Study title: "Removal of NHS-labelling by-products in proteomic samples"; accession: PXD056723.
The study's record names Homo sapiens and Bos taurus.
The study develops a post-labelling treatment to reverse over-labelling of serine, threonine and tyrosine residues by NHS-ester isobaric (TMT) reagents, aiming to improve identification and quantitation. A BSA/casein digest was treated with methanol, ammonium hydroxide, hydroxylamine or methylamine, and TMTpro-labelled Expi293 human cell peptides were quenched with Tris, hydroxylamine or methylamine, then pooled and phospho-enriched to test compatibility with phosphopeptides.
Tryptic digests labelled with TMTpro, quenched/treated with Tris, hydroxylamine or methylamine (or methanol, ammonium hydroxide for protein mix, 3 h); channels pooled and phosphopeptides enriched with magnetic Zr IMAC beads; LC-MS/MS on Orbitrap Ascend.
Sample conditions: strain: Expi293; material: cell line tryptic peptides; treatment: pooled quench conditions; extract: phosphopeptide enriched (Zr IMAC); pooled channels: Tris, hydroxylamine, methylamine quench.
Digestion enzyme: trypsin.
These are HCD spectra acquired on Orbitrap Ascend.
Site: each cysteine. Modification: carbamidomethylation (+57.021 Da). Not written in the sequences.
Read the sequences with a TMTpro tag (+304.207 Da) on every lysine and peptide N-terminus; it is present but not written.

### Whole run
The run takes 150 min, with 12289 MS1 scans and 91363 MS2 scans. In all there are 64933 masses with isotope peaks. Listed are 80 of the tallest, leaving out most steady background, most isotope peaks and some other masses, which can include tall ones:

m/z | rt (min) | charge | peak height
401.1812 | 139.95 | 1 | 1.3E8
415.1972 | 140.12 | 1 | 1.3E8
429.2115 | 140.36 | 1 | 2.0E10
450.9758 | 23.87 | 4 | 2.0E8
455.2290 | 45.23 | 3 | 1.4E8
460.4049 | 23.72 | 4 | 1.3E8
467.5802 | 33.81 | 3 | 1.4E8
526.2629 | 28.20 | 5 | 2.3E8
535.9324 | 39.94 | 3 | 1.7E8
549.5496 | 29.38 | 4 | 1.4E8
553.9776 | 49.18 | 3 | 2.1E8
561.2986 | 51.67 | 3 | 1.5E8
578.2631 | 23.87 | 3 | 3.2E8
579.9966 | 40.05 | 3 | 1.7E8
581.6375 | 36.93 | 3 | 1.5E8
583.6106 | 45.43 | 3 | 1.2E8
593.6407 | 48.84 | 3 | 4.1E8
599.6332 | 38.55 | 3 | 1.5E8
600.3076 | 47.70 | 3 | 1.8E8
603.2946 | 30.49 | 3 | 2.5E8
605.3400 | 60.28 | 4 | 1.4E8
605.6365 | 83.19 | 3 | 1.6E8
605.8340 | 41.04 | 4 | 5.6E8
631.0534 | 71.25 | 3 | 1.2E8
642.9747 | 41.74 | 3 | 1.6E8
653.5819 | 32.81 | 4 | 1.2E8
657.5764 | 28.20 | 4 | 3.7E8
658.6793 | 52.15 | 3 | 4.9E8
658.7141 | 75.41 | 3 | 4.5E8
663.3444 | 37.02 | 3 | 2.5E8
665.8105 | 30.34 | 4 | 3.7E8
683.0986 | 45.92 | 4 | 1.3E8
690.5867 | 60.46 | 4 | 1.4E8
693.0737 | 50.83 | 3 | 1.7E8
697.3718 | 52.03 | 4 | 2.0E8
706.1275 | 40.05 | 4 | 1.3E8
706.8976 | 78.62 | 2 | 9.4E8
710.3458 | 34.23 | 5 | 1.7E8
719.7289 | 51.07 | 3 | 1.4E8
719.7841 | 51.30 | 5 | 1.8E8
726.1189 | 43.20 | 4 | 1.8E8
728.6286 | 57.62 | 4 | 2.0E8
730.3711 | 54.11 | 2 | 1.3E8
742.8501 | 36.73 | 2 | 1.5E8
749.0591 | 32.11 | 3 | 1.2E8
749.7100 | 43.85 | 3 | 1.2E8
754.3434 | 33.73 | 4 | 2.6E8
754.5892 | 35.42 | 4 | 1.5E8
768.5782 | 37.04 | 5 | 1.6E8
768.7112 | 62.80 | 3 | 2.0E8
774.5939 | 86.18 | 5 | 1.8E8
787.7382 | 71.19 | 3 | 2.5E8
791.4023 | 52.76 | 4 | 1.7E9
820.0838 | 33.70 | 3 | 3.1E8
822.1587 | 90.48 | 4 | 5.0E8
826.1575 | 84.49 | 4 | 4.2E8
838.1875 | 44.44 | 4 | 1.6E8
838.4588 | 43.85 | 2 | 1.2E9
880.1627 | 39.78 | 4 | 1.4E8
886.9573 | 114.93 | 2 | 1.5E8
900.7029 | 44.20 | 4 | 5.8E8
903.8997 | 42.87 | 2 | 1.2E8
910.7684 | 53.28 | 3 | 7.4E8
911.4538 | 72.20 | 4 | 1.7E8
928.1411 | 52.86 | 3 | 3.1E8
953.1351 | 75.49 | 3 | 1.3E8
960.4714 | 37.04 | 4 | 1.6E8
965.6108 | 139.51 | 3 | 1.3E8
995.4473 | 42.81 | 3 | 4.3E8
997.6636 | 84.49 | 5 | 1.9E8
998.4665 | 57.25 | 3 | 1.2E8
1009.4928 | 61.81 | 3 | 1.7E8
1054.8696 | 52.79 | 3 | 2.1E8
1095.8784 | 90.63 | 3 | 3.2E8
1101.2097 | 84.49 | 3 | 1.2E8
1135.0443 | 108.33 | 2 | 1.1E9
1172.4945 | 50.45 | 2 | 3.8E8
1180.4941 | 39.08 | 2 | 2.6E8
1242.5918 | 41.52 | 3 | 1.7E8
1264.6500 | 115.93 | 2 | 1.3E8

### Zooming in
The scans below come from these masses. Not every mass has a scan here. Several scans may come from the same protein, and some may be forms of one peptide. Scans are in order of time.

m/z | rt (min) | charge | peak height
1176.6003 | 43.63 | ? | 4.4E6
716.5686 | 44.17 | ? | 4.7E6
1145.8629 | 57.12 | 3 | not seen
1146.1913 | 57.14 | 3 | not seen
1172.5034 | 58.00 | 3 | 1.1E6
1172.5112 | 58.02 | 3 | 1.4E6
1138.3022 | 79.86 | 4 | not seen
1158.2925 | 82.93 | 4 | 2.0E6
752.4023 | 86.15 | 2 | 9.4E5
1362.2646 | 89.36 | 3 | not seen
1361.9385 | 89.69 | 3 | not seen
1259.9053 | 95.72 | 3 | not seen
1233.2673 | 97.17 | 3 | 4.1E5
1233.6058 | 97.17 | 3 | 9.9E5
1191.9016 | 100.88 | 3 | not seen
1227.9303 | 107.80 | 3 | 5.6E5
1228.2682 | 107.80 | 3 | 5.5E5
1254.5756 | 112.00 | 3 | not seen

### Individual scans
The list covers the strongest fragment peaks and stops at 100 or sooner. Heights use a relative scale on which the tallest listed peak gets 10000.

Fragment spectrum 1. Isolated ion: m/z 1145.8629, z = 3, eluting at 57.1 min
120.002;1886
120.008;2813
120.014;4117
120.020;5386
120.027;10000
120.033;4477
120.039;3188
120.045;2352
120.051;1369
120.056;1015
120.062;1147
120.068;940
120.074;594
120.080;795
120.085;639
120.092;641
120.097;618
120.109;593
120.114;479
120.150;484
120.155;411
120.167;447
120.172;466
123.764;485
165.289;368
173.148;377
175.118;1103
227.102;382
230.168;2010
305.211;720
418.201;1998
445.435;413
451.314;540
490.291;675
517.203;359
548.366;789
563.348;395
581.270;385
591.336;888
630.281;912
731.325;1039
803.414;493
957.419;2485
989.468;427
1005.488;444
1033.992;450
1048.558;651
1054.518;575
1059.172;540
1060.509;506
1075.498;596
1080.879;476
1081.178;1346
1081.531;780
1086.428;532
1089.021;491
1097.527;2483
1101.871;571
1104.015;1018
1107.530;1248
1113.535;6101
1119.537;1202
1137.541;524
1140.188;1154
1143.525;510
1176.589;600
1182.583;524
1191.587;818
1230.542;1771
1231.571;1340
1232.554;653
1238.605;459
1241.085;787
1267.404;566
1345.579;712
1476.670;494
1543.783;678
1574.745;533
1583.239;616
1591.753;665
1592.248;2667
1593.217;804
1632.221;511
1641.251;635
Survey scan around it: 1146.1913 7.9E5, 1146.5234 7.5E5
Peptide: ANTPDS(ph)DITEKTEDSSVPETPDNER
Match probability: 95%
From: SWI/SNF-related matrix-associated actin-dependent regulator of chromatin subfamily A containing DEAD/H box 1 (SMARCAD1, Q9H4L7)
Annotated peaks: 957.419 = y8 | 418.201 = y3 | 1230.542 = y11 | 1231.571 = b17-NH3++ | 1119.537 = y17++ | 1140.188 = parent-NH3+++ | 175.118 = y1 | 731.325 = y6 | 630.281 = y5 | 591.336 = b3 | 305.211 = tag ion | 1345.579 = y12 | 490.291 = b2 | 1054.518 = b14-H3PO4++ | 1143.525 = y10 | 803.414 = b5 | 563.348 = a3

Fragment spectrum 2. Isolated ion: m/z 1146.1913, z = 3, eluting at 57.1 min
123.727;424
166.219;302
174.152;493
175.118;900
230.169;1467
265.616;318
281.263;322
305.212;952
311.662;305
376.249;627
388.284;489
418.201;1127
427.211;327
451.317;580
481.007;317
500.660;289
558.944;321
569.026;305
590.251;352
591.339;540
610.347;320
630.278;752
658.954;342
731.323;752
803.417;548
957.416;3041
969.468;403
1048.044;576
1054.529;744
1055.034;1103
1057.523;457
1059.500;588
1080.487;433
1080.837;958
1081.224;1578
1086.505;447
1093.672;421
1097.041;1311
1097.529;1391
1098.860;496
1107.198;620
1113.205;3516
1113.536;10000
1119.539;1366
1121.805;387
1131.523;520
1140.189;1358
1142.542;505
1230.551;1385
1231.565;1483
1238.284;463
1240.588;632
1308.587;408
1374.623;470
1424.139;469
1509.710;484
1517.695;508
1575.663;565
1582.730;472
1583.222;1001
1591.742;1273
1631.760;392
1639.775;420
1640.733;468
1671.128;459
Peptide: ANTPDS(ph)DITEKTEDSSVPETPDNER picked at isotope +1
Match probability: 95%
From: SWI/SNF-related matrix-associated actin-dependent regulator of chromatin subfamily A containing DEAD/H box 1 (SMARCAD1, Q9H4L7)
Annotated peaks: 1113.536 = parent-H3PO4+++ 13C | 1113.205 = parent-H3PO4+++ | 957.416 = y8 | 1231.565 = b17-NH3++ | 1230.551 = y11 | 1119.539 = y17++ | 1140.189 = parent-NH3+++ | 418.201 = y3 | 1055.034 = b14-H3PO4++ 13C | 305.212 = tag ion | 175.118 = y1 | 630.278 = y5 | 731.323 = y6 | 1054.529 = b14-H3PO4++ | 376.249 = b1 | 1575.663 = y14 | 803.417 = b5 | 591.339 = b3

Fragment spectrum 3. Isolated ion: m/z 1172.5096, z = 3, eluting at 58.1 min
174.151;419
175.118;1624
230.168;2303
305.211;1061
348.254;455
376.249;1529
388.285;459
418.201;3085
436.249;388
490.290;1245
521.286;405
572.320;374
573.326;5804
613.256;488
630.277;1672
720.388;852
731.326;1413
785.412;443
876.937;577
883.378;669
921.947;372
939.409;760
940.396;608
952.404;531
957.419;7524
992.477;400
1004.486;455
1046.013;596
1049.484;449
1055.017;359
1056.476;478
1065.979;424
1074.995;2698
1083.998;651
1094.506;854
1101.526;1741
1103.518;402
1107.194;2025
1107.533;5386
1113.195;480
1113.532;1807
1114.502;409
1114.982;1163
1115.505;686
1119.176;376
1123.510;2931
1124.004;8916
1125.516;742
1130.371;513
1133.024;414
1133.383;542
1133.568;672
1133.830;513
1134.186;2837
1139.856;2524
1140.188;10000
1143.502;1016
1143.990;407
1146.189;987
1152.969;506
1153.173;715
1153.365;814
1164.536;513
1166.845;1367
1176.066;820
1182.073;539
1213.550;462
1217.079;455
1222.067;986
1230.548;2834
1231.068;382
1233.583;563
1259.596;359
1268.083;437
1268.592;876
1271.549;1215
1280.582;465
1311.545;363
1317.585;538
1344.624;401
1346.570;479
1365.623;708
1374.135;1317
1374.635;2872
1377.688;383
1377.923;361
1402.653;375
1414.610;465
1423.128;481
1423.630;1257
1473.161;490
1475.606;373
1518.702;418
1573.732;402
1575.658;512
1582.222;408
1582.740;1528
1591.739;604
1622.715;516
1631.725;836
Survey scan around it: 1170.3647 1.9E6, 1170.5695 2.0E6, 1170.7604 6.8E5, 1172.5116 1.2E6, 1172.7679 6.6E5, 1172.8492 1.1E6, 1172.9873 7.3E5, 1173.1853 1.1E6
Compared with scan 1, the neutral mass is about 79.94 Da heavier. The peaks in common include that scan's b2, y1, y3, y5, y6, y8 and y11.
Peptide: ANT(ph)PDS(ph)DITEKTEDSSVPETPDNER
Match probability: 98%
From: SWI/SNF-related matrix-associated actin-dependent regulator of chromatin subfamily A containing DEAD/H box 1 (SMARCAD1, Q9H4L7)
Annotated peaks: 957.419 = y8 | 573.326 = b3-H3PO4 | 418.201 = y3 | 1374.635 = y22-H3PO4++ 13C | 1230.548 = y11 | 1139.856 = parent-H3PO4+++ | 630.277 = y5 | 175.118 = y1 | 376.249 = b1 | 731.326 = y6 | 1166.845 = parent-NH3+++ | 1374.135 = y22-H3PO4++ | 1423.630 = y22++ 13C | 490.290 = b2 | 1271.549 = b17-NH3++ | 305.211 = tag ion | 1143.502 = b14++ | 1268.592 = y20-H3PO4++ 13C | 1094.506 = b14-H3PO4++ | 1176.066 = y18++ | 939.409 = y8-H2O | 1125.516 = y10-H2O | 883.378 = b5 | 940.396 = y8-NH3 | 1233.583 = y19++ | 952.404 = b6-H3PO4 | 1575.658 = y14 | 613.256 = y5-NH3 | 1423.128 = y22++ | 1414.610 = y22-NH3++ | 348.254 = a1 | 1004.486 = y15++ | 785.412 = b5-H3PO4 | 1268.083 = y20-H3PO4++ | 1231.068 = b17-H3PO4++ | 921.947 = b11-H3PO4++

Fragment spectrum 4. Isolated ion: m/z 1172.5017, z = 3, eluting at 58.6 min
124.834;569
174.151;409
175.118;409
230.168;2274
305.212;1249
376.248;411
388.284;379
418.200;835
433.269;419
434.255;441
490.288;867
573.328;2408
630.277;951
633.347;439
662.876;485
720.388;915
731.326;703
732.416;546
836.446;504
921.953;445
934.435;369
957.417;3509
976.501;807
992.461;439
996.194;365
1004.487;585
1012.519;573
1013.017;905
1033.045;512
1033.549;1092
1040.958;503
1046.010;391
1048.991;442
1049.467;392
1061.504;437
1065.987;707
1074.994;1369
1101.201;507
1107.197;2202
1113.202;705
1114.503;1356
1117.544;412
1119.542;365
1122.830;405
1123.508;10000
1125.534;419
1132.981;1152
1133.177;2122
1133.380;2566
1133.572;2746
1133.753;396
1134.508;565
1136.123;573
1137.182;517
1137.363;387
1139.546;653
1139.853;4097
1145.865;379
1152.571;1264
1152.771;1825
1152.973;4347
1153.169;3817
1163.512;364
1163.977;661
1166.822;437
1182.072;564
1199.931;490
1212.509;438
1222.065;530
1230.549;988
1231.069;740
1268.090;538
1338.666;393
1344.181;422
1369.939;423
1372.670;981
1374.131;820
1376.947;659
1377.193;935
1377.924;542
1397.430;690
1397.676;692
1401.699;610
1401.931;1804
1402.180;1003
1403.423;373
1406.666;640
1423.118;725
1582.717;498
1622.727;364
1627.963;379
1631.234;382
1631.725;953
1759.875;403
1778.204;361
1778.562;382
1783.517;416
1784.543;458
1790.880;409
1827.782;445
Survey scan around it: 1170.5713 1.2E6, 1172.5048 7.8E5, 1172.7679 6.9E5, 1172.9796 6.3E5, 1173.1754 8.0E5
The same precursor as scan 3. The peaks in common include that scan's y1, y3, y5, y6, y8, y11, y15++ and y22++.
Peptide: ANT(ph)PDS(ph)DITEKTEDSSVPETPDNER
Match probability: 85%
Runners-up: ANT(ph)PDSDIT(ph)EKTEDSSVPETPDNER [5%]
Too few site-determining ions to place the modification firmly.
From: SWI/SNF-related matrix-associated actin-dependent regulator of chromatin subfamily A containing DEAD/H box 1 (SMARCAD1, Q9H4L7)
Annotated peaks (top candidate): 1139.853 = parent-H3PO4+++ | 957.417 = y8 | 573.328 = b3-H3PO4 | 305.212 = tag ion | 1230.549 = y11 | 630.277 = y5 | 490.288 = b2 | 418.200 = y3 | 1374.131 = y22-H3PO4++ | 1231.069 = b17-H3PO4++ | 1423.118 = y22++ | 731.326 = y6 | 1004.487 = y15++ | 1268.090 = y20-H3PO4++ | 921.953 = b11-H3PO4++ | 376.248 = b1 | 175.118 = y1

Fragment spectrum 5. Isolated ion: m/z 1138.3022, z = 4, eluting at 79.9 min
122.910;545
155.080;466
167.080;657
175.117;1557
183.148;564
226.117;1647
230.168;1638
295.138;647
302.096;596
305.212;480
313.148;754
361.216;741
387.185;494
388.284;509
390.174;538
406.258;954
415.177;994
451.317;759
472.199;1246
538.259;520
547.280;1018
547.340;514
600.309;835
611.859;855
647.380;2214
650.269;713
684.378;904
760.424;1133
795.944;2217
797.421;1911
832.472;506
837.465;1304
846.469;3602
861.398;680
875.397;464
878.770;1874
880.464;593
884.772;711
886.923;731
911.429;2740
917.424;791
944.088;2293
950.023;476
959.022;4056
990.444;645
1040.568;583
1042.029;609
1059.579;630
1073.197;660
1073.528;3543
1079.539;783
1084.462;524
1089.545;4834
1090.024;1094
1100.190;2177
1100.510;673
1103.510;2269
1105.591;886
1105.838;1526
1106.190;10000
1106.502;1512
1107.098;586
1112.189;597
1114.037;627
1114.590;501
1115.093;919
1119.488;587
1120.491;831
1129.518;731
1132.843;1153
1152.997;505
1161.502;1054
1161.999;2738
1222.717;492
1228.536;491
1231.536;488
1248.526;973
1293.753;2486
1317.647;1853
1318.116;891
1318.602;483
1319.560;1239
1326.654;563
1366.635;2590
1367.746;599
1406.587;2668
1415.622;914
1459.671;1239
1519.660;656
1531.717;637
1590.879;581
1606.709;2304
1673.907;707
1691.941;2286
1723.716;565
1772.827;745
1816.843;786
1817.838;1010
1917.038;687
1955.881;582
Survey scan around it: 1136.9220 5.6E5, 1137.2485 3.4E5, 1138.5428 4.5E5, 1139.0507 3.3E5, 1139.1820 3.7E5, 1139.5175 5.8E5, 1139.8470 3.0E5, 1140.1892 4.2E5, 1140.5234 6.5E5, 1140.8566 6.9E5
Peptide: NKIEEAPEATPQPSQPGPSS(ph)PISLSAEEENAEGEVSR
Match probability: 80%
Runners-up: NKIEEAPEATPQPSQPGPS(ph)SPISLSAEEENAEGEVSR [15%]
Too few site-determining ions to place the modification firmly.
From: SWI/SNF-related matrix-associated actin-dependent regulator of chromatin subfamily A containing DEAD/H box 1 (SMARCAD1, Q9H4L7)
Annotated peaks (top candidate): 959.022 = b12++ | 846.469 = b10++ | 1161.999 = y22++ 13C | 1406.587 = y13 | 1293.753 = b6 | 1606.709 = y15 | 1691.941 = b10 | 795.944 = b9++ | 647.380 = b6++ | 175.117 = y1 | 837.465 = b10-H2O++ | 1319.560 = y12 | 760.424 = b8++ | 1161.502 = y22++ | 547.280 = y5 | 1817.838 = y17 13C | 415.177 = EGEV internal | 1248.526 = y11 | 1115.093 = b15++ | 611.859 = b5++ | 1816.843 = y17 | 313.148 = QPS internal | 361.216 = y3 | 1673.907 = b10-H2O | 1917.038 = b12 | 861.398 = y8 | 1519.660 = y14 | 295.138 = QPS-H2O internal | 990.444 = y9 | 1531.717 = y30-H3PO4++ | 1119.488 = y10 | 1590.879 = b9 | 1084.462 = y20++ | 538.259 = PQPSQ internal | 547.340 = b4++ | 1152.997 = y22-NH3++ | 1222.717 = b5 | 305.212 = tag ion | 950.023 = b12-H2O++

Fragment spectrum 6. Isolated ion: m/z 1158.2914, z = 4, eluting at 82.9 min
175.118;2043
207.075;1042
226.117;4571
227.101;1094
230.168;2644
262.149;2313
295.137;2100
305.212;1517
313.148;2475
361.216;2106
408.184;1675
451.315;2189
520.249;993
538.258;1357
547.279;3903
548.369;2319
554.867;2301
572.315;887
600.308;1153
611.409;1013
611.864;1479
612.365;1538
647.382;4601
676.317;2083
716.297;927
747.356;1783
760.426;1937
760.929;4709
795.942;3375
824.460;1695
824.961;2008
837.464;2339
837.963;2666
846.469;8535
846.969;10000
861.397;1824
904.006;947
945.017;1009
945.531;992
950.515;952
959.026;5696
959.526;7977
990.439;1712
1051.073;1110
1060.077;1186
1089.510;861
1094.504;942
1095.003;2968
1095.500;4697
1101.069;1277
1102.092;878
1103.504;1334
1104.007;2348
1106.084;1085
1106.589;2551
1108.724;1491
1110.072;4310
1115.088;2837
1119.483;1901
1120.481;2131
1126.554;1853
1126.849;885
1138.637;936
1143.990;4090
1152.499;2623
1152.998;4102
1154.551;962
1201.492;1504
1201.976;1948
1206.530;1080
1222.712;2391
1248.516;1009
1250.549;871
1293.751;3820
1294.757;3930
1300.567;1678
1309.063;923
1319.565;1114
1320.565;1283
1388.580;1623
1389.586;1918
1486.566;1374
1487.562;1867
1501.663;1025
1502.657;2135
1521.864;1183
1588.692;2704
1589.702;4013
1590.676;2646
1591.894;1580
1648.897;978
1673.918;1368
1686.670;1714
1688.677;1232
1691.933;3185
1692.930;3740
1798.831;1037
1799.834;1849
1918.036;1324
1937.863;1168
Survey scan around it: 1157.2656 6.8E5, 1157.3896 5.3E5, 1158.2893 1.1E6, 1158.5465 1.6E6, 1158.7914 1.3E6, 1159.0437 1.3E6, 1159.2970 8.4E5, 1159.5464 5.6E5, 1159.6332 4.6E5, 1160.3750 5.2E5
Peptide: NKIEEAPEATPQPSQPGPSS(ph)PISLS(ph)AEEENAEGEVSR
Match probability: 80%
Runners-up: NKIEEAPEATPQPSQPGPS(ph)SPISLS(ph)AEEENAEGEVSR [20%]
Too few site-determining ions to place the modification firmly.
From: SWI/SNF-related matrix-associated actin-dependent regulator of chromatin subfamily A containing DEAD/H box 1 (SMARCAD1, Q9H4L7)
Annotated peaks (top candidate): 846.969 = b10++ 13C | 846.469 = b10++ | 959.526 = b12++ 13C | 959.026 = b12++ | 647.382 = b6++ | 1152.998 = y22-H3PO4++ 13C | 1589.702 = y15-H3PO4 13C | 1294.757 = b6 13C | 547.279 = y5 | 1293.751 = b6 | 1692.930 = b10 13C | 795.942 = b9++ | 1691.933 = b10 | 1115.088 = b15++ | 1588.692 = y15-H3PO4 | 837.963 = b10-NH3++ | 1152.499 = y22-H3PO4++ | 1106.589 = b15-NH3++ | 313.148 = QPS internal | 1222.712 = b5 | 837.464 = b10-H2O++ | 262.149 = y2 | 1120.481 = y10 13C | 361.216 = y3 | 295.137 = QPS-H2O internal | 676.317 = y6 | 175.118 = y1 | 760.426 = b8++ | 1389.586 = y13-H3PO4 13C | 1119.483 = y10 | 1487.562 = y13 13C | 1799.834 = y17-H3PO4 13C | 861.397 = y8 | 747.356 = y7 | 1686.670 = y15 | 990.439 = y9 | 1388.580 = y13-H3PO4 | 612.365 = b5++ 13C | 305.212 = tag ion | 1201.492 = y22++ | 611.864 = b5++ | 1486.566 = y13 | 1673.918 = b10-H2O | 538.258 = PQPSQ internal | 1320.565 = y12 13C | 1319.565 = y12 | 1051.073 = b14++ | 1106.084 = b15-H2O++ | 1798.831 = y17-H3PO4 | 1501.663 = y14-H3PO4 | 1248.516 = y11 | 950.515 = b12-NH3++

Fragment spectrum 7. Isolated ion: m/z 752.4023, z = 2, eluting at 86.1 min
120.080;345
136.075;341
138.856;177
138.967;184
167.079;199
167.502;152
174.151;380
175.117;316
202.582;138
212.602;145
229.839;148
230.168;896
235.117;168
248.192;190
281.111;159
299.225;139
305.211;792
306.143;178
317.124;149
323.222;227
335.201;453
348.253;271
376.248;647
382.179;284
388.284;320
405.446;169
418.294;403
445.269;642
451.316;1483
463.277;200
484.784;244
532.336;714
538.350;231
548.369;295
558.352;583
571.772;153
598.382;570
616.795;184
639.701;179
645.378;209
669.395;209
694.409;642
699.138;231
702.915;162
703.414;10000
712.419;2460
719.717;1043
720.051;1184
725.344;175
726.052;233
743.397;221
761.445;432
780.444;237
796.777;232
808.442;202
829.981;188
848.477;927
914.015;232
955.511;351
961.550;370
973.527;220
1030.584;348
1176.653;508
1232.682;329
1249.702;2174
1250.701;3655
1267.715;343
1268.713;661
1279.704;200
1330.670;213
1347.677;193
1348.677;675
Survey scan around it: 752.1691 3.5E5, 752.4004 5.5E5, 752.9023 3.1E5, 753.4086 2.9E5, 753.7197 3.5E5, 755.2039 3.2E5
Peptide: AS(ph)ISYFK
Match probability: 99%
From: SWI/SNF-related matrix-associated actin-dependent regulator of chromatin subfamily A containing DEAD/H box 1 (SMARCAD1, Q9H4L7)
Annotated peaks: 703.414 = parent-H3PO4++ | 451.316 = y1 | 848.477 = y4 | 305.211 = tag ion | 376.248 = b1 | 445.269 = b2-H3PO4 | 558.352 = b3-H3PO4 | 598.382 = y2 | 761.445 = y3 | 961.550 = y5 | 955.511 = b6-H3PO4 | 1030.584 = y6-H3PO4 | 120.080 = imm. F | 136.075 = imm. Y | 348.253 = a1 | 743.397 = parent-H2O++ | 645.378 = b4-H3PO4 | 808.442 = b5-H3PO4 | 725.344 = b4-H2O

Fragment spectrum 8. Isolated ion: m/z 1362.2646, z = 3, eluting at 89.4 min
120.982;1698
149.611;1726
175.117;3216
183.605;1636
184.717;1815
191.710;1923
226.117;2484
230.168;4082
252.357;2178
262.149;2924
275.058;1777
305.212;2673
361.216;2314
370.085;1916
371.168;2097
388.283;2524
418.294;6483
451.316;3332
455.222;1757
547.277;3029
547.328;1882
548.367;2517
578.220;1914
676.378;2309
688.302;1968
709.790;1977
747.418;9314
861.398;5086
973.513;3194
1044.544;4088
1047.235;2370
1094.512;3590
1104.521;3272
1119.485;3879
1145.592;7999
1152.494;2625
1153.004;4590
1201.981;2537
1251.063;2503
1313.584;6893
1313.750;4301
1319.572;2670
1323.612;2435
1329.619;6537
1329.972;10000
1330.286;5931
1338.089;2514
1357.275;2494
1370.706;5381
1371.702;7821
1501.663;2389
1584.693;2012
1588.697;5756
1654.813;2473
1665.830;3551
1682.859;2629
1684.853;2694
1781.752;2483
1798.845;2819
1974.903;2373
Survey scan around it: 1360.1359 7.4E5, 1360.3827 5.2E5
Peptide: IEEAPEATPQPSQPGPSS(ph)PISLS(ph)AEEENAEGEVSR picked at isotope +1
Match probability: 70%
Runners-up: IEEAPEATPQPSQPGPS(ph)SPISLS(ph)AEEENAEGEVSR picked at isotope +1 [15%]; IEEAPEATPQPSQPGPSS(ph)PIS(ph)LSAEEENAEGEVSR picked at isotope +1 [5%]
Too few site-determining ions to place the modification firmly.
From: SWI/SNF-related matrix-associated actin-dependent regulator of chromatin subfamily A containing DEAD/H box 1 (SMARCAD1, Q9H4L7)
Annotated peaks (top candidate): 747.418 = b4 | 1145.592 = b8 | 1371.702 = b10 13C | 418.294 = b1 | 1588.697 = y15-H3PO4 | 1370.706 = b10 | 861.398 = y8 | 1153.004 = y22-H3PO4++ 13C | 1044.544 = b7 | 1119.485 = y10 | 1665.830 = b13-NH3 | 175.117 = y1 | 973.513 = b6 | 547.277 = y5 | 262.149 = y2 | 1798.845 = y17-H3PO4 | 305.212 = tag ion | 1319.572 = y12 | 1682.859 = b13 | 1152.494 = y22-H3PO4++ | 226.117 = PQ internal | 1781.752 = y16-H2O | 1501.663 = y14-H3PO4 | 361.216 = y3 | 676.378 = b3 | 547.328 = b2

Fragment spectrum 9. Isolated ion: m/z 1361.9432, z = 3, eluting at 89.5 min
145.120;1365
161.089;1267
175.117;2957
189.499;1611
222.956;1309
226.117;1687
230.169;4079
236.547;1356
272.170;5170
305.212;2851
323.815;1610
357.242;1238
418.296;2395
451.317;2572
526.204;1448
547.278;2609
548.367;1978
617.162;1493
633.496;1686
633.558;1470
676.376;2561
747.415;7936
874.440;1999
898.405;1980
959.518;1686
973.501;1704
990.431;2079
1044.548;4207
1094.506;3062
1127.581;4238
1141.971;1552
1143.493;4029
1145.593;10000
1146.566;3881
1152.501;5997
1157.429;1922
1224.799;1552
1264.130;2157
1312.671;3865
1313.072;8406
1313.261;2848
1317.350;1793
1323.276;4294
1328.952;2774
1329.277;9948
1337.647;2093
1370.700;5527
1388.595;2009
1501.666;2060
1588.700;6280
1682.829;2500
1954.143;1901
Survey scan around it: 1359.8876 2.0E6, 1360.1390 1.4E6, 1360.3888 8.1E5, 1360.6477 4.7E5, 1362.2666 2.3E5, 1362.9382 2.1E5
Peptide: IEEAPEATPQPSQPGPSS(ph)PISLS(ph)AEEENAEGEVSR
Match probability: 60%
Runners-up: IEEAPEATPQPSQPGPS(ph)SPISLS(ph)AEEENAEGEVSR [20%]
Too few site-determining ions to place the modification firmly.
From: SWI/SNF-related matrix-associated actin-dependent regulator of chromatin subfamily A containing DEAD/H box 1 (SMARCAD1, Q9H4L7), if the peptide is right
Annotated peaks (top candidate): 1145.593 = b8 | 1329.277 = parent-H3PO4+++ | 747.415 = b4 | 1588.700 = y15-H3PO4 | 1152.501 = y22-H3PO4++ | 1370.700 = b10 | 1127.581 = b8-H2O | 1044.548 = b7 | 175.117 = y1 | 305.212 = tag ion | 547.278 = y5 | 676.376 = b3 | 1682.829 = b13 | 418.296 = b1 | 990.431 = y9 | 1501.666 = y14-H3PO4 | 1388.595 = y13-H3PO4 | 973.501 = b6 | 226.117 = PQ internal

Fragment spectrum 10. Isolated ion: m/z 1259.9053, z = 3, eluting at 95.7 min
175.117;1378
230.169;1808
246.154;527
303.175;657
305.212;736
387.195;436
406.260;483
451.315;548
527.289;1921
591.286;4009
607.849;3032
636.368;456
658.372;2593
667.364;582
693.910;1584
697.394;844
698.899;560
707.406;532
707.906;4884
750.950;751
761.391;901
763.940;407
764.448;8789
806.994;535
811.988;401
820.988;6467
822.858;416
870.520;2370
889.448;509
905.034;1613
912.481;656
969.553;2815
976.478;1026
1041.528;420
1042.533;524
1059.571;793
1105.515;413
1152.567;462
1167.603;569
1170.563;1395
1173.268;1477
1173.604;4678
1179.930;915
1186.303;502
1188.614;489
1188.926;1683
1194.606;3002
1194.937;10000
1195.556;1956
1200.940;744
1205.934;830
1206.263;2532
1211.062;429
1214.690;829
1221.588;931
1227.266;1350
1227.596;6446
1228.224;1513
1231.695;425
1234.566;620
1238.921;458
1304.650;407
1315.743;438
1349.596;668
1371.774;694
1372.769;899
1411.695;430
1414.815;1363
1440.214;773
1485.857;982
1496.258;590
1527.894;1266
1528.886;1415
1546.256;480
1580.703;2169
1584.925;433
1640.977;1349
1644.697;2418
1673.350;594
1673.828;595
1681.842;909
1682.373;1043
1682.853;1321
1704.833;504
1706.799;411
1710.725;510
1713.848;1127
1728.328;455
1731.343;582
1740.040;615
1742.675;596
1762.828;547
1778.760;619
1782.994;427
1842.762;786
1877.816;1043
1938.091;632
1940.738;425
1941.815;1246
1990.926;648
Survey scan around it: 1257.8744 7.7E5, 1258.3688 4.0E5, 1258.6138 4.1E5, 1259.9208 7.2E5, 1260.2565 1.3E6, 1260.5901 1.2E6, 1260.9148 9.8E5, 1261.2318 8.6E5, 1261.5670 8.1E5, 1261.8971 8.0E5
Peptide: TFNKDTVIIVS(ph)EPS(ph)EDEESQGLPTM(ox)AR
Match probability: 90%
From: SWI/SNF-related matrix-associated actin-dependent regulator of chromatin subfamily A containing DEAD/H box 1 (SMARCAD1, Q9H4L7)
Annotated peaks: 764.448 = b8++ | 820.988 = b9++ | 707.906 = b7++ | 591.286 = y5 | 607.849 = b5++ | 969.553 = b12-H3PO4++ | 658.372 = b6++ | 1644.697 = y15-H3PO4 | 870.520 = b10++ | 527.289 = y5-CH4SO | 905.034 = b11-H3PO4++ | 1528.886 = b8 13C | 1170.563 = y11-CH4SO | 175.117 = y1 | 1414.815 = b7 | 1227.266 = parent-H3PO4+++ | 1640.977 = b9 | 1527.894 = b8 | 976.478 = y9 | 761.391 = y7 | 697.394 = y7-CH4SO | 1214.690 = b5 | 305.212 = tag ion | 1349.596 = y12 | 912.481 = y9-CH4SO | 1938.091 = b12-H3PO4 | 1234.566 = y11 | 1740.040 = b10 | 1742.675 = y15 | 667.364 = b3 | 698.899 = b7-H2O++ | 246.154 = y2 | 1042.533 = y10-CH4SO 13C | 889.448 = y8 | 406.260 = b1 | 1315.743 = b6 | 1940.738 = y17-H3PO4 | 1041.528 = y10-CH4SO | 822.858 = y15-H3PO4++ | 1105.515 = y10 | 811.988 = b9-H2O++

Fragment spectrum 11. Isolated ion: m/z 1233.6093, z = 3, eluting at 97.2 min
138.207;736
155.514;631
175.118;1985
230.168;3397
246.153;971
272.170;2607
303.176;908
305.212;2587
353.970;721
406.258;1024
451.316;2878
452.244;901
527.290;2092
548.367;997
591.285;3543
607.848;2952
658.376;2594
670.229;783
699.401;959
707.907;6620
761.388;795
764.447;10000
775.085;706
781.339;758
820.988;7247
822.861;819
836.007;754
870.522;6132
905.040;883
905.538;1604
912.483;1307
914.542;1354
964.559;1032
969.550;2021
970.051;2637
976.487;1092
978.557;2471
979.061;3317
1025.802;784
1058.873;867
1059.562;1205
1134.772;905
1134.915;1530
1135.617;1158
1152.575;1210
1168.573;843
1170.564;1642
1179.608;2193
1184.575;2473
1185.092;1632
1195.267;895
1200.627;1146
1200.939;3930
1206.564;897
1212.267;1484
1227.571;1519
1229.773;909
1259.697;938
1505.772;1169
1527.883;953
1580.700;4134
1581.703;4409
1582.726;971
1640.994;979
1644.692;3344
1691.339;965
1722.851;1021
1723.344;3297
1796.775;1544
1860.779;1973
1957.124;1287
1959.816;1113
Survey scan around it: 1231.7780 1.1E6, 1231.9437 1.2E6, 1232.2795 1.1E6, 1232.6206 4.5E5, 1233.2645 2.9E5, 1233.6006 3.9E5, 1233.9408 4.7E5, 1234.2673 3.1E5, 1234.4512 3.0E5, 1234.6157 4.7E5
Peptide: TFNKDTVIIVSEPS(ph)EDEESQGLPTM(ox)AR picked at isotope +1
Match probability: 65%
Runners-up: TFNKDTVIIVSEPSEDEES(ph)QGLPTM(ox)AR picked at isotope +1 [30%]
Too few site-determining ions to place the modification firmly.
From: SWI/SNF-related matrix-associated actin-dependent regulator of chromatin subfamily A containing DEAD/H box 1 (SMARCAD1, Q9H4L7)
Annotated peaks (top candidate): 764.447 = b8++ | 820.988 = b9++ | 707.907 = b7++ | 870.522 = b10++ | 591.285 = y5 | 1644.692 = y15-H3PO4 | 979.061 = b12++ 13C | 607.848 = b5++ | 970.051 = b12-NH3++ | 658.376 = b6++ | 305.212 = tag ion | 978.557 = b12++ | 527.290 = y5-CH4SO | 969.550 = b12-H2O++ | 175.118 = y1 | 1860.779 = y17-H3PO4 | 1170.564 = y11-CH4SO | 905.538 = b11-H2O++ 13C | 912.483 = y9-CH4SO | 406.258 = b1 | 246.153 = y2 | 1527.883 = b8 | 905.040 = b11-H2O++ | 822.861 = y15-H3PO4++ | 761.388 = y7

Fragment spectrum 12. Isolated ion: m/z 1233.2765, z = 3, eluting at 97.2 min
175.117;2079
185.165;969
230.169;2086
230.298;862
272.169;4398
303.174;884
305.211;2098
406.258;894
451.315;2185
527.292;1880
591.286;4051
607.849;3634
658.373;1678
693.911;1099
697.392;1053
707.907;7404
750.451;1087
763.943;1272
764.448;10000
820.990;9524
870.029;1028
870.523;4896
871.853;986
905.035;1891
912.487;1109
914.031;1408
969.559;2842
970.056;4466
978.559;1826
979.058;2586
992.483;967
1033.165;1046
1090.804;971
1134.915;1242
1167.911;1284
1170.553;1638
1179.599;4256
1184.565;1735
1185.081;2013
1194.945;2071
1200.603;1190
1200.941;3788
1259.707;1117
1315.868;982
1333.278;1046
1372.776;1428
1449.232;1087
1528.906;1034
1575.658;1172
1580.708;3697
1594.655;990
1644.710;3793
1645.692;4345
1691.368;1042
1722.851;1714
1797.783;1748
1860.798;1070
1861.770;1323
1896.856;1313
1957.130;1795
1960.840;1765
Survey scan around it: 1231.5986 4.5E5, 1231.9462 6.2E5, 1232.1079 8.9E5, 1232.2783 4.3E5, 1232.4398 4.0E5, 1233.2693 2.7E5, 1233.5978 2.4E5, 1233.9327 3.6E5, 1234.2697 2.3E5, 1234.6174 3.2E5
Relative to scan 10, this peptide measures about 79.89 Da lighter. The peaks in common include scan 10's b5++, b6++, b7++, b8++, b9++, b10++, y1 and y5.
Peptide: TFNKDTVIIVSEPSEDEES(ph)QGLPTM(ox)AR
Match probability: 75%
Runners-up: TFNKDTVIIVSEPS(ph)EDEESQGLPTM(ox)AR [10%]
Too few site-determining ions to place the modification firmly.
From: SWI/SNF-related matrix-associated actin-dependent regulator of chromatin subfamily A containing DEAD/H box 1 (SMARCAD1, Q9H4L7)
Annotated peaks (top candidate): 764.448 = b8++ | 820.990 = b9++ | 707.907 = b7++ | 870.523 = b10++ | 970.056 = b12-H2O++ 13C | 591.286 = y5 | 1644.710 = y15-H3PO4 | 1200.941 = parent-H3PO4+++ 13C | 607.849 = b5++ | 969.559 = b12-H2O++ | 979.058 = b12++ 13C | 305.211 = tag ion | 175.117 = y1 | 905.035 = b11-H2O++ | 527.292 = y5-CH4SO | 978.559 = b12++ | 658.373 = b6++ | 914.031 = b11++ | 1200.603 = parent-H3PO4+++ | 697.392 = y7-CH4SO | 406.258 = b1

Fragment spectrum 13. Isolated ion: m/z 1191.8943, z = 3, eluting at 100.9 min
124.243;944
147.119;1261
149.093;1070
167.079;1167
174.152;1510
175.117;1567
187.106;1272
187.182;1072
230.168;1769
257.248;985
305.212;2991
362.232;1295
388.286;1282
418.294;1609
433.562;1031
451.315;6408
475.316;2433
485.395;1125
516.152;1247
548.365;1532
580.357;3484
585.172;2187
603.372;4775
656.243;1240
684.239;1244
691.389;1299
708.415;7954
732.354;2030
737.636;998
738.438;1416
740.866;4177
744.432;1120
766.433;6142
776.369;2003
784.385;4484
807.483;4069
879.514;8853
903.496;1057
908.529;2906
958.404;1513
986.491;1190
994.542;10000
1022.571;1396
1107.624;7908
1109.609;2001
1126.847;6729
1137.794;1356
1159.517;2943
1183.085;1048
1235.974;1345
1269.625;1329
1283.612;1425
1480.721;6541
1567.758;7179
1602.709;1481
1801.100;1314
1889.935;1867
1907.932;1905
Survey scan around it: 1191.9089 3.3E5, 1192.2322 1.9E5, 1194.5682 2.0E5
Peptide: GIQYIDLSS(ph)DSEDVVSPNCSNTVQEK picked at isotope +1
Match probability: 40%
Runners-up: GIQYIDLS(ph)SDSEDVVSPNCSNTVQEK picked at isotope +1 [30%]; GIQYIDLSSDS(ph)EDVVSPNCSNTVQEK picked at isotope +1 [25%]
Too few site-determining ions to place the modification firmly.
From: SWI/SNF-related matrix-associated actin-dependent regulator of chromatin subfamily A containing DEAD/H box 1 (SMARCAD1, Q9H4L7)
Annotated peaks (top candidate): 994.542 = b6 | 879.514 = b5 | 708.415 = y3 | 1107.624 = b7 | 1567.758 = y11 | 1480.721 = y10 | 451.315 = y1 | 766.433 = b4 | 603.372 = b3 | 784.385 = y11++ | 740.866 = y10++ | 807.483 = y4 | 580.357 = y2 | 305.212 = tag ion | 908.529 = y5 | 475.316 = b2 | 732.354 = y10-NH3++ | 1109.609 = y7 | 1907.932 = b15-H3PO4 | 738.438 = a4 | 1022.571 = y6 | 1269.625 = y8 | 691.389 = y3-NH3 | 362.232 = b1 | 187.106 = VS internal

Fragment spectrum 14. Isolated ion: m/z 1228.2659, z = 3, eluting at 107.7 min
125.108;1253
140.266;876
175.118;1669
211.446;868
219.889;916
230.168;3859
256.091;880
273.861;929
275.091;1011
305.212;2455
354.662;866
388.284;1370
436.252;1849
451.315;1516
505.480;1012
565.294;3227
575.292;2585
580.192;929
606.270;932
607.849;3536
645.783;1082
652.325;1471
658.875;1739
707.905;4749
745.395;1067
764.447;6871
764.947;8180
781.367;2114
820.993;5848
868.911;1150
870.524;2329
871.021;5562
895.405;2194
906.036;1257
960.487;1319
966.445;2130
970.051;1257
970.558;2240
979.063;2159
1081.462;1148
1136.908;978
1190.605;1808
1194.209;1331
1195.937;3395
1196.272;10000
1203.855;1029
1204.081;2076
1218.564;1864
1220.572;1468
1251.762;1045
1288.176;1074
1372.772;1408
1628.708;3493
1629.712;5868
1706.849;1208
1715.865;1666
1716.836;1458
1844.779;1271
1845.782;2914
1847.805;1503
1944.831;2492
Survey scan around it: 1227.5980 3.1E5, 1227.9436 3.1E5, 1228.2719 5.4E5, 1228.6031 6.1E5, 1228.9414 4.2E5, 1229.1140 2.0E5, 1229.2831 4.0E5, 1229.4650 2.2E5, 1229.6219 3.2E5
Peptide: TFNKDTVIIVSEPS(ph)EDEESQGLPTMAR picked at isotope +1
Match probability: 85%
Runners-up: TFNKDTVIIVS(ph)EPSEDEESQGLPTMAR picked at isotope +1 [5%]
Too few site-determining ions to place the modification firmly.
From: SWI/SNF-related matrix-associated actin-dependent regulator of chromatin subfamily A containing DEAD/H box 1 (SMARCAD1, Q9H4L7)
Annotated peaks (top candidate): 764.947 = b8++ 13C | 764.447 = b8++ | 1629.712 = y15-H3PO4 13C | 820.993 = b9++ | 871.021 = b10++ 13C | 707.905 = b7++ | 607.849 = b5++ | 1628.708 = y15-H3PO4 | 1845.782 = y17-H3PO4 13C | 575.292 = y5 | 305.212 = tag ion | 870.524 = b10++ | 970.558 = b12-NH3++ 13C | 1218.564 = y11 | 175.118 = y1 | 960.487 = y9 | 1844.779 = y17-H3PO4 | 970.051 = b12-NH3++ | 745.395 = y7

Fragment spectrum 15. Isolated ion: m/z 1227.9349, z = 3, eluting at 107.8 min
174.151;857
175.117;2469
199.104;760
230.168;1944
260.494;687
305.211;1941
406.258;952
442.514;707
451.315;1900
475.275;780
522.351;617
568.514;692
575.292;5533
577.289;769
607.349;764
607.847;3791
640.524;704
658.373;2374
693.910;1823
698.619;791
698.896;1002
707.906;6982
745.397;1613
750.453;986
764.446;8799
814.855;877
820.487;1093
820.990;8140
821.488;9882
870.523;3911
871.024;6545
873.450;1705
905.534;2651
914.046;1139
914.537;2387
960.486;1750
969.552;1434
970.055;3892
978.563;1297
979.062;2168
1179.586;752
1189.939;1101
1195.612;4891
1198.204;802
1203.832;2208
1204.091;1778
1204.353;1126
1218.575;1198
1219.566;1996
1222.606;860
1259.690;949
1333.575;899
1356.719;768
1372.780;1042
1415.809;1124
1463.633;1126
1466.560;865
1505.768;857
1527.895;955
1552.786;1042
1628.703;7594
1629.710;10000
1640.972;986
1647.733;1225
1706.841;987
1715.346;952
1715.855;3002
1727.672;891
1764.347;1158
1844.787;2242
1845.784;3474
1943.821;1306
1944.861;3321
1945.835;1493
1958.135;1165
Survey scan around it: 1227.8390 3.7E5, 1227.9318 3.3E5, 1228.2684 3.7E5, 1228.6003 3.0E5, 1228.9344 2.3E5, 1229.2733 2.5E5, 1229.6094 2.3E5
Against scan 10, the neutral mass is about 95.91 Da lighter. Shared peaks include scan 10's b6++, b7++, b8, b8++, b9, b9++, b10++ and y1.
Peptide: TFNKDTVIIVSEPS(ph)EDEESQGLPTMAR
Match probability: 98%
From: SWI/SNF-related matrix-associated actin-dependent regulator of chromatin subfamily A containing DEAD/H box 1 (SMARCAD1, Q9H4L7)
Annotated peaks: 1629.710 = y15-H3PO4 13C | 821.488 = b9++ 13C | 764.446 = b8++ | 820.990 = b9++ | 1628.703 = y15-H3PO4 | 707.906 = b7++ | 871.024 = b10++ 13C | 575.292 = y5 | 870.523 = b10++ | 970.055 = b12-NH3++ | 607.847 = b5++ | 1845.784 = y17-H3PO4 13C | 905.534 = b11-NH3++ | 175.117 = y1 | 658.373 = b6++ | 1844.787 = y17-H3PO4 | 979.062 = b12++ 13C | 305.211 = tag ion | 960.486 = y9 | 873.450 = y8 | 745.397 = y7 | 969.552 = b12-H2O++ | 978.563 = b12++ | 1218.575 = y11 | 914.046 = b11++ | 698.896 = b7-H2O++ | 1640.972 = b9 | 1527.895 = b8 | 406.258 = b1 | 814.855 = y15-H3PO4++ | 199.104 = PT internal

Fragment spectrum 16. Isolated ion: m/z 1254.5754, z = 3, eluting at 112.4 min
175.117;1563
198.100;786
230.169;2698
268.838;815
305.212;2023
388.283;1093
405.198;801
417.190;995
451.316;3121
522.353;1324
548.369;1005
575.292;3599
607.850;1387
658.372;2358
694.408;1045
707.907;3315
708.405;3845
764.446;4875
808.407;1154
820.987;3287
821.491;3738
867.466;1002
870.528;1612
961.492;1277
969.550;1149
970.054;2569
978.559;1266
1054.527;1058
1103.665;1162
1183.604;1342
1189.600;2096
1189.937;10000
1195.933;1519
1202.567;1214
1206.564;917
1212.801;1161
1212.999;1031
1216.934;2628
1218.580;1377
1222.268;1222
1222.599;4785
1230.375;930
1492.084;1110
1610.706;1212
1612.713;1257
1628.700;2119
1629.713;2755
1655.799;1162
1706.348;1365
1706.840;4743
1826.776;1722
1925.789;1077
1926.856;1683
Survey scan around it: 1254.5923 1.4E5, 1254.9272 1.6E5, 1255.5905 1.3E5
Compared with scan 15, this peptide measures about 79.92 Da heavier. Recurring here: that scan's b5++, b6++, b7++, b8++, b9++, b10++, y1 and y5.
Peptide: TFNKDTVIIVS(ph)EPS(ph)EDEESQGLPTMAR
Match probability: 65%
Runners-up: TFNKDTVIIVS(ph)EPSEDEES(ph)QGLPTMAR [20%]
Too few site-determining ions to place the modification firmly.
From: SWI/SNF-related matrix-associated actin-dependent regulator of chromatin subfamily A containing DEAD/H box 1 (SMARCAD1, Q9H4L7)
Annotated peaks (top candidate): 764.446 = b8++ | 708.405 = b7++ 13C | 821.491 = b9++ 13C | 575.292 = y5 | 707.907 = b7++ | 820.987 = b9++ | 1629.713 = y15-H3PO4 13C | 970.054 = b12-H3PO4++ 13C | 658.372 = b6++ | 1628.700 = y15-H3PO4 | 305.212 = tag ion | 870.528 = b10++ | 175.117 = y1 | 607.850 = b5++ | 969.550 = b12-H3PO4++ | 1206.564 = b15-NH3++

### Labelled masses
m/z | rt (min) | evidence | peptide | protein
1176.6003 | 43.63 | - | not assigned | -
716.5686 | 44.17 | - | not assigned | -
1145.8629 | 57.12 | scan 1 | ANTPDS(ph)DITEKTEDSSVPETPDNER | SMARCAD1
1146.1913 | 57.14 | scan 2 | ANTPDS(ph)DITEKTEDSSVPETPDNER picked at isotope +1 | SMARCAD1
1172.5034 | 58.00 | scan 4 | ANT(ph)PDS(ph)DITEKTEDSSVPETPDNER (site uncertain) | SMARCAD1
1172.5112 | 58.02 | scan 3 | ANT(ph)PDS(ph)DITEKTEDSSVPETPDNER | SMARCAD1
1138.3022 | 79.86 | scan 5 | NKIEEAPEATPQPSQPGPSS(ph)PISLSAEEENAEGEVSR (site uncertain) | SMARCAD1
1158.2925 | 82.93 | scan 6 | NKIEEAPEATPQPSQPGPSS(ph)PISLS(ph)AEEENAEGEVSR (site uncertain) | SMARCAD1
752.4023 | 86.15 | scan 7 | AS(ph)ISYFK | SMARCAD1
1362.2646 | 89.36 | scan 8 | IEEAPEATPQPSQPGPSS(ph)PISLS(ph)AEEENAEGEVSR picked at isotope +1 (site uncertain) | SMARCAD1
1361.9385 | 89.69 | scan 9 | IEEAPEATPQPSQPGPSS(ph)PISLS(ph)AEEENAEGEVSR (uncertain) | SMARCAD1, if the peptide is right
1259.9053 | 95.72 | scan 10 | TFNKDTVIIVS(ph)EPS(ph)EDEESQGLPTM(ox)AR | SMARCAD1
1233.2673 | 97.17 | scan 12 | TFNKDTVIIVSEPSEDEES(ph)QGLPTM(ox)AR (site uncertain) | SMARCAD1
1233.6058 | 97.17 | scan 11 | TFNKDTVIIVSEPS(ph)EDEESQGLPTM(ox)AR picked at isotope +1 (site uncertain) | SMARCAD1
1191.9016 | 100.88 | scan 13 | GIQYIDLSS(ph)DSEDVVSPNCSNTVQEK picked at isotope +1 (site uncertain) | SMARCAD1
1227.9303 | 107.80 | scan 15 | TFNKDTVIIVSEPS(ph)EDEESQGLPTMAR | SMARCAD1
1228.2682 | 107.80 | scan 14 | TFNKDTVIIVSEPS(ph)EDEESQGLPTMAR picked at isotope +1 (site uncertain) | SMARCAD1
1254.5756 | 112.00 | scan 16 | TFNKDTVIIVS(ph)EPS(ph)EDEESQGLPTMAR (site uncertain) | SMARCAD1

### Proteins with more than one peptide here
- Scans 1, 2, 3, 4, 5, 6, 7, 8, 10, 11, 12, 13, 14, 15 and 16: 6 peptides of SWI/SNF-related matrix-associated actin-dependent regulator of chromatin subfamily A containing DEAD/H box 1 (SMARCAD1, Q9H4L7). These scans cover residues 15-76, 78-84 and 88-140 of its 1026 residues. Scan 9 may belong here too.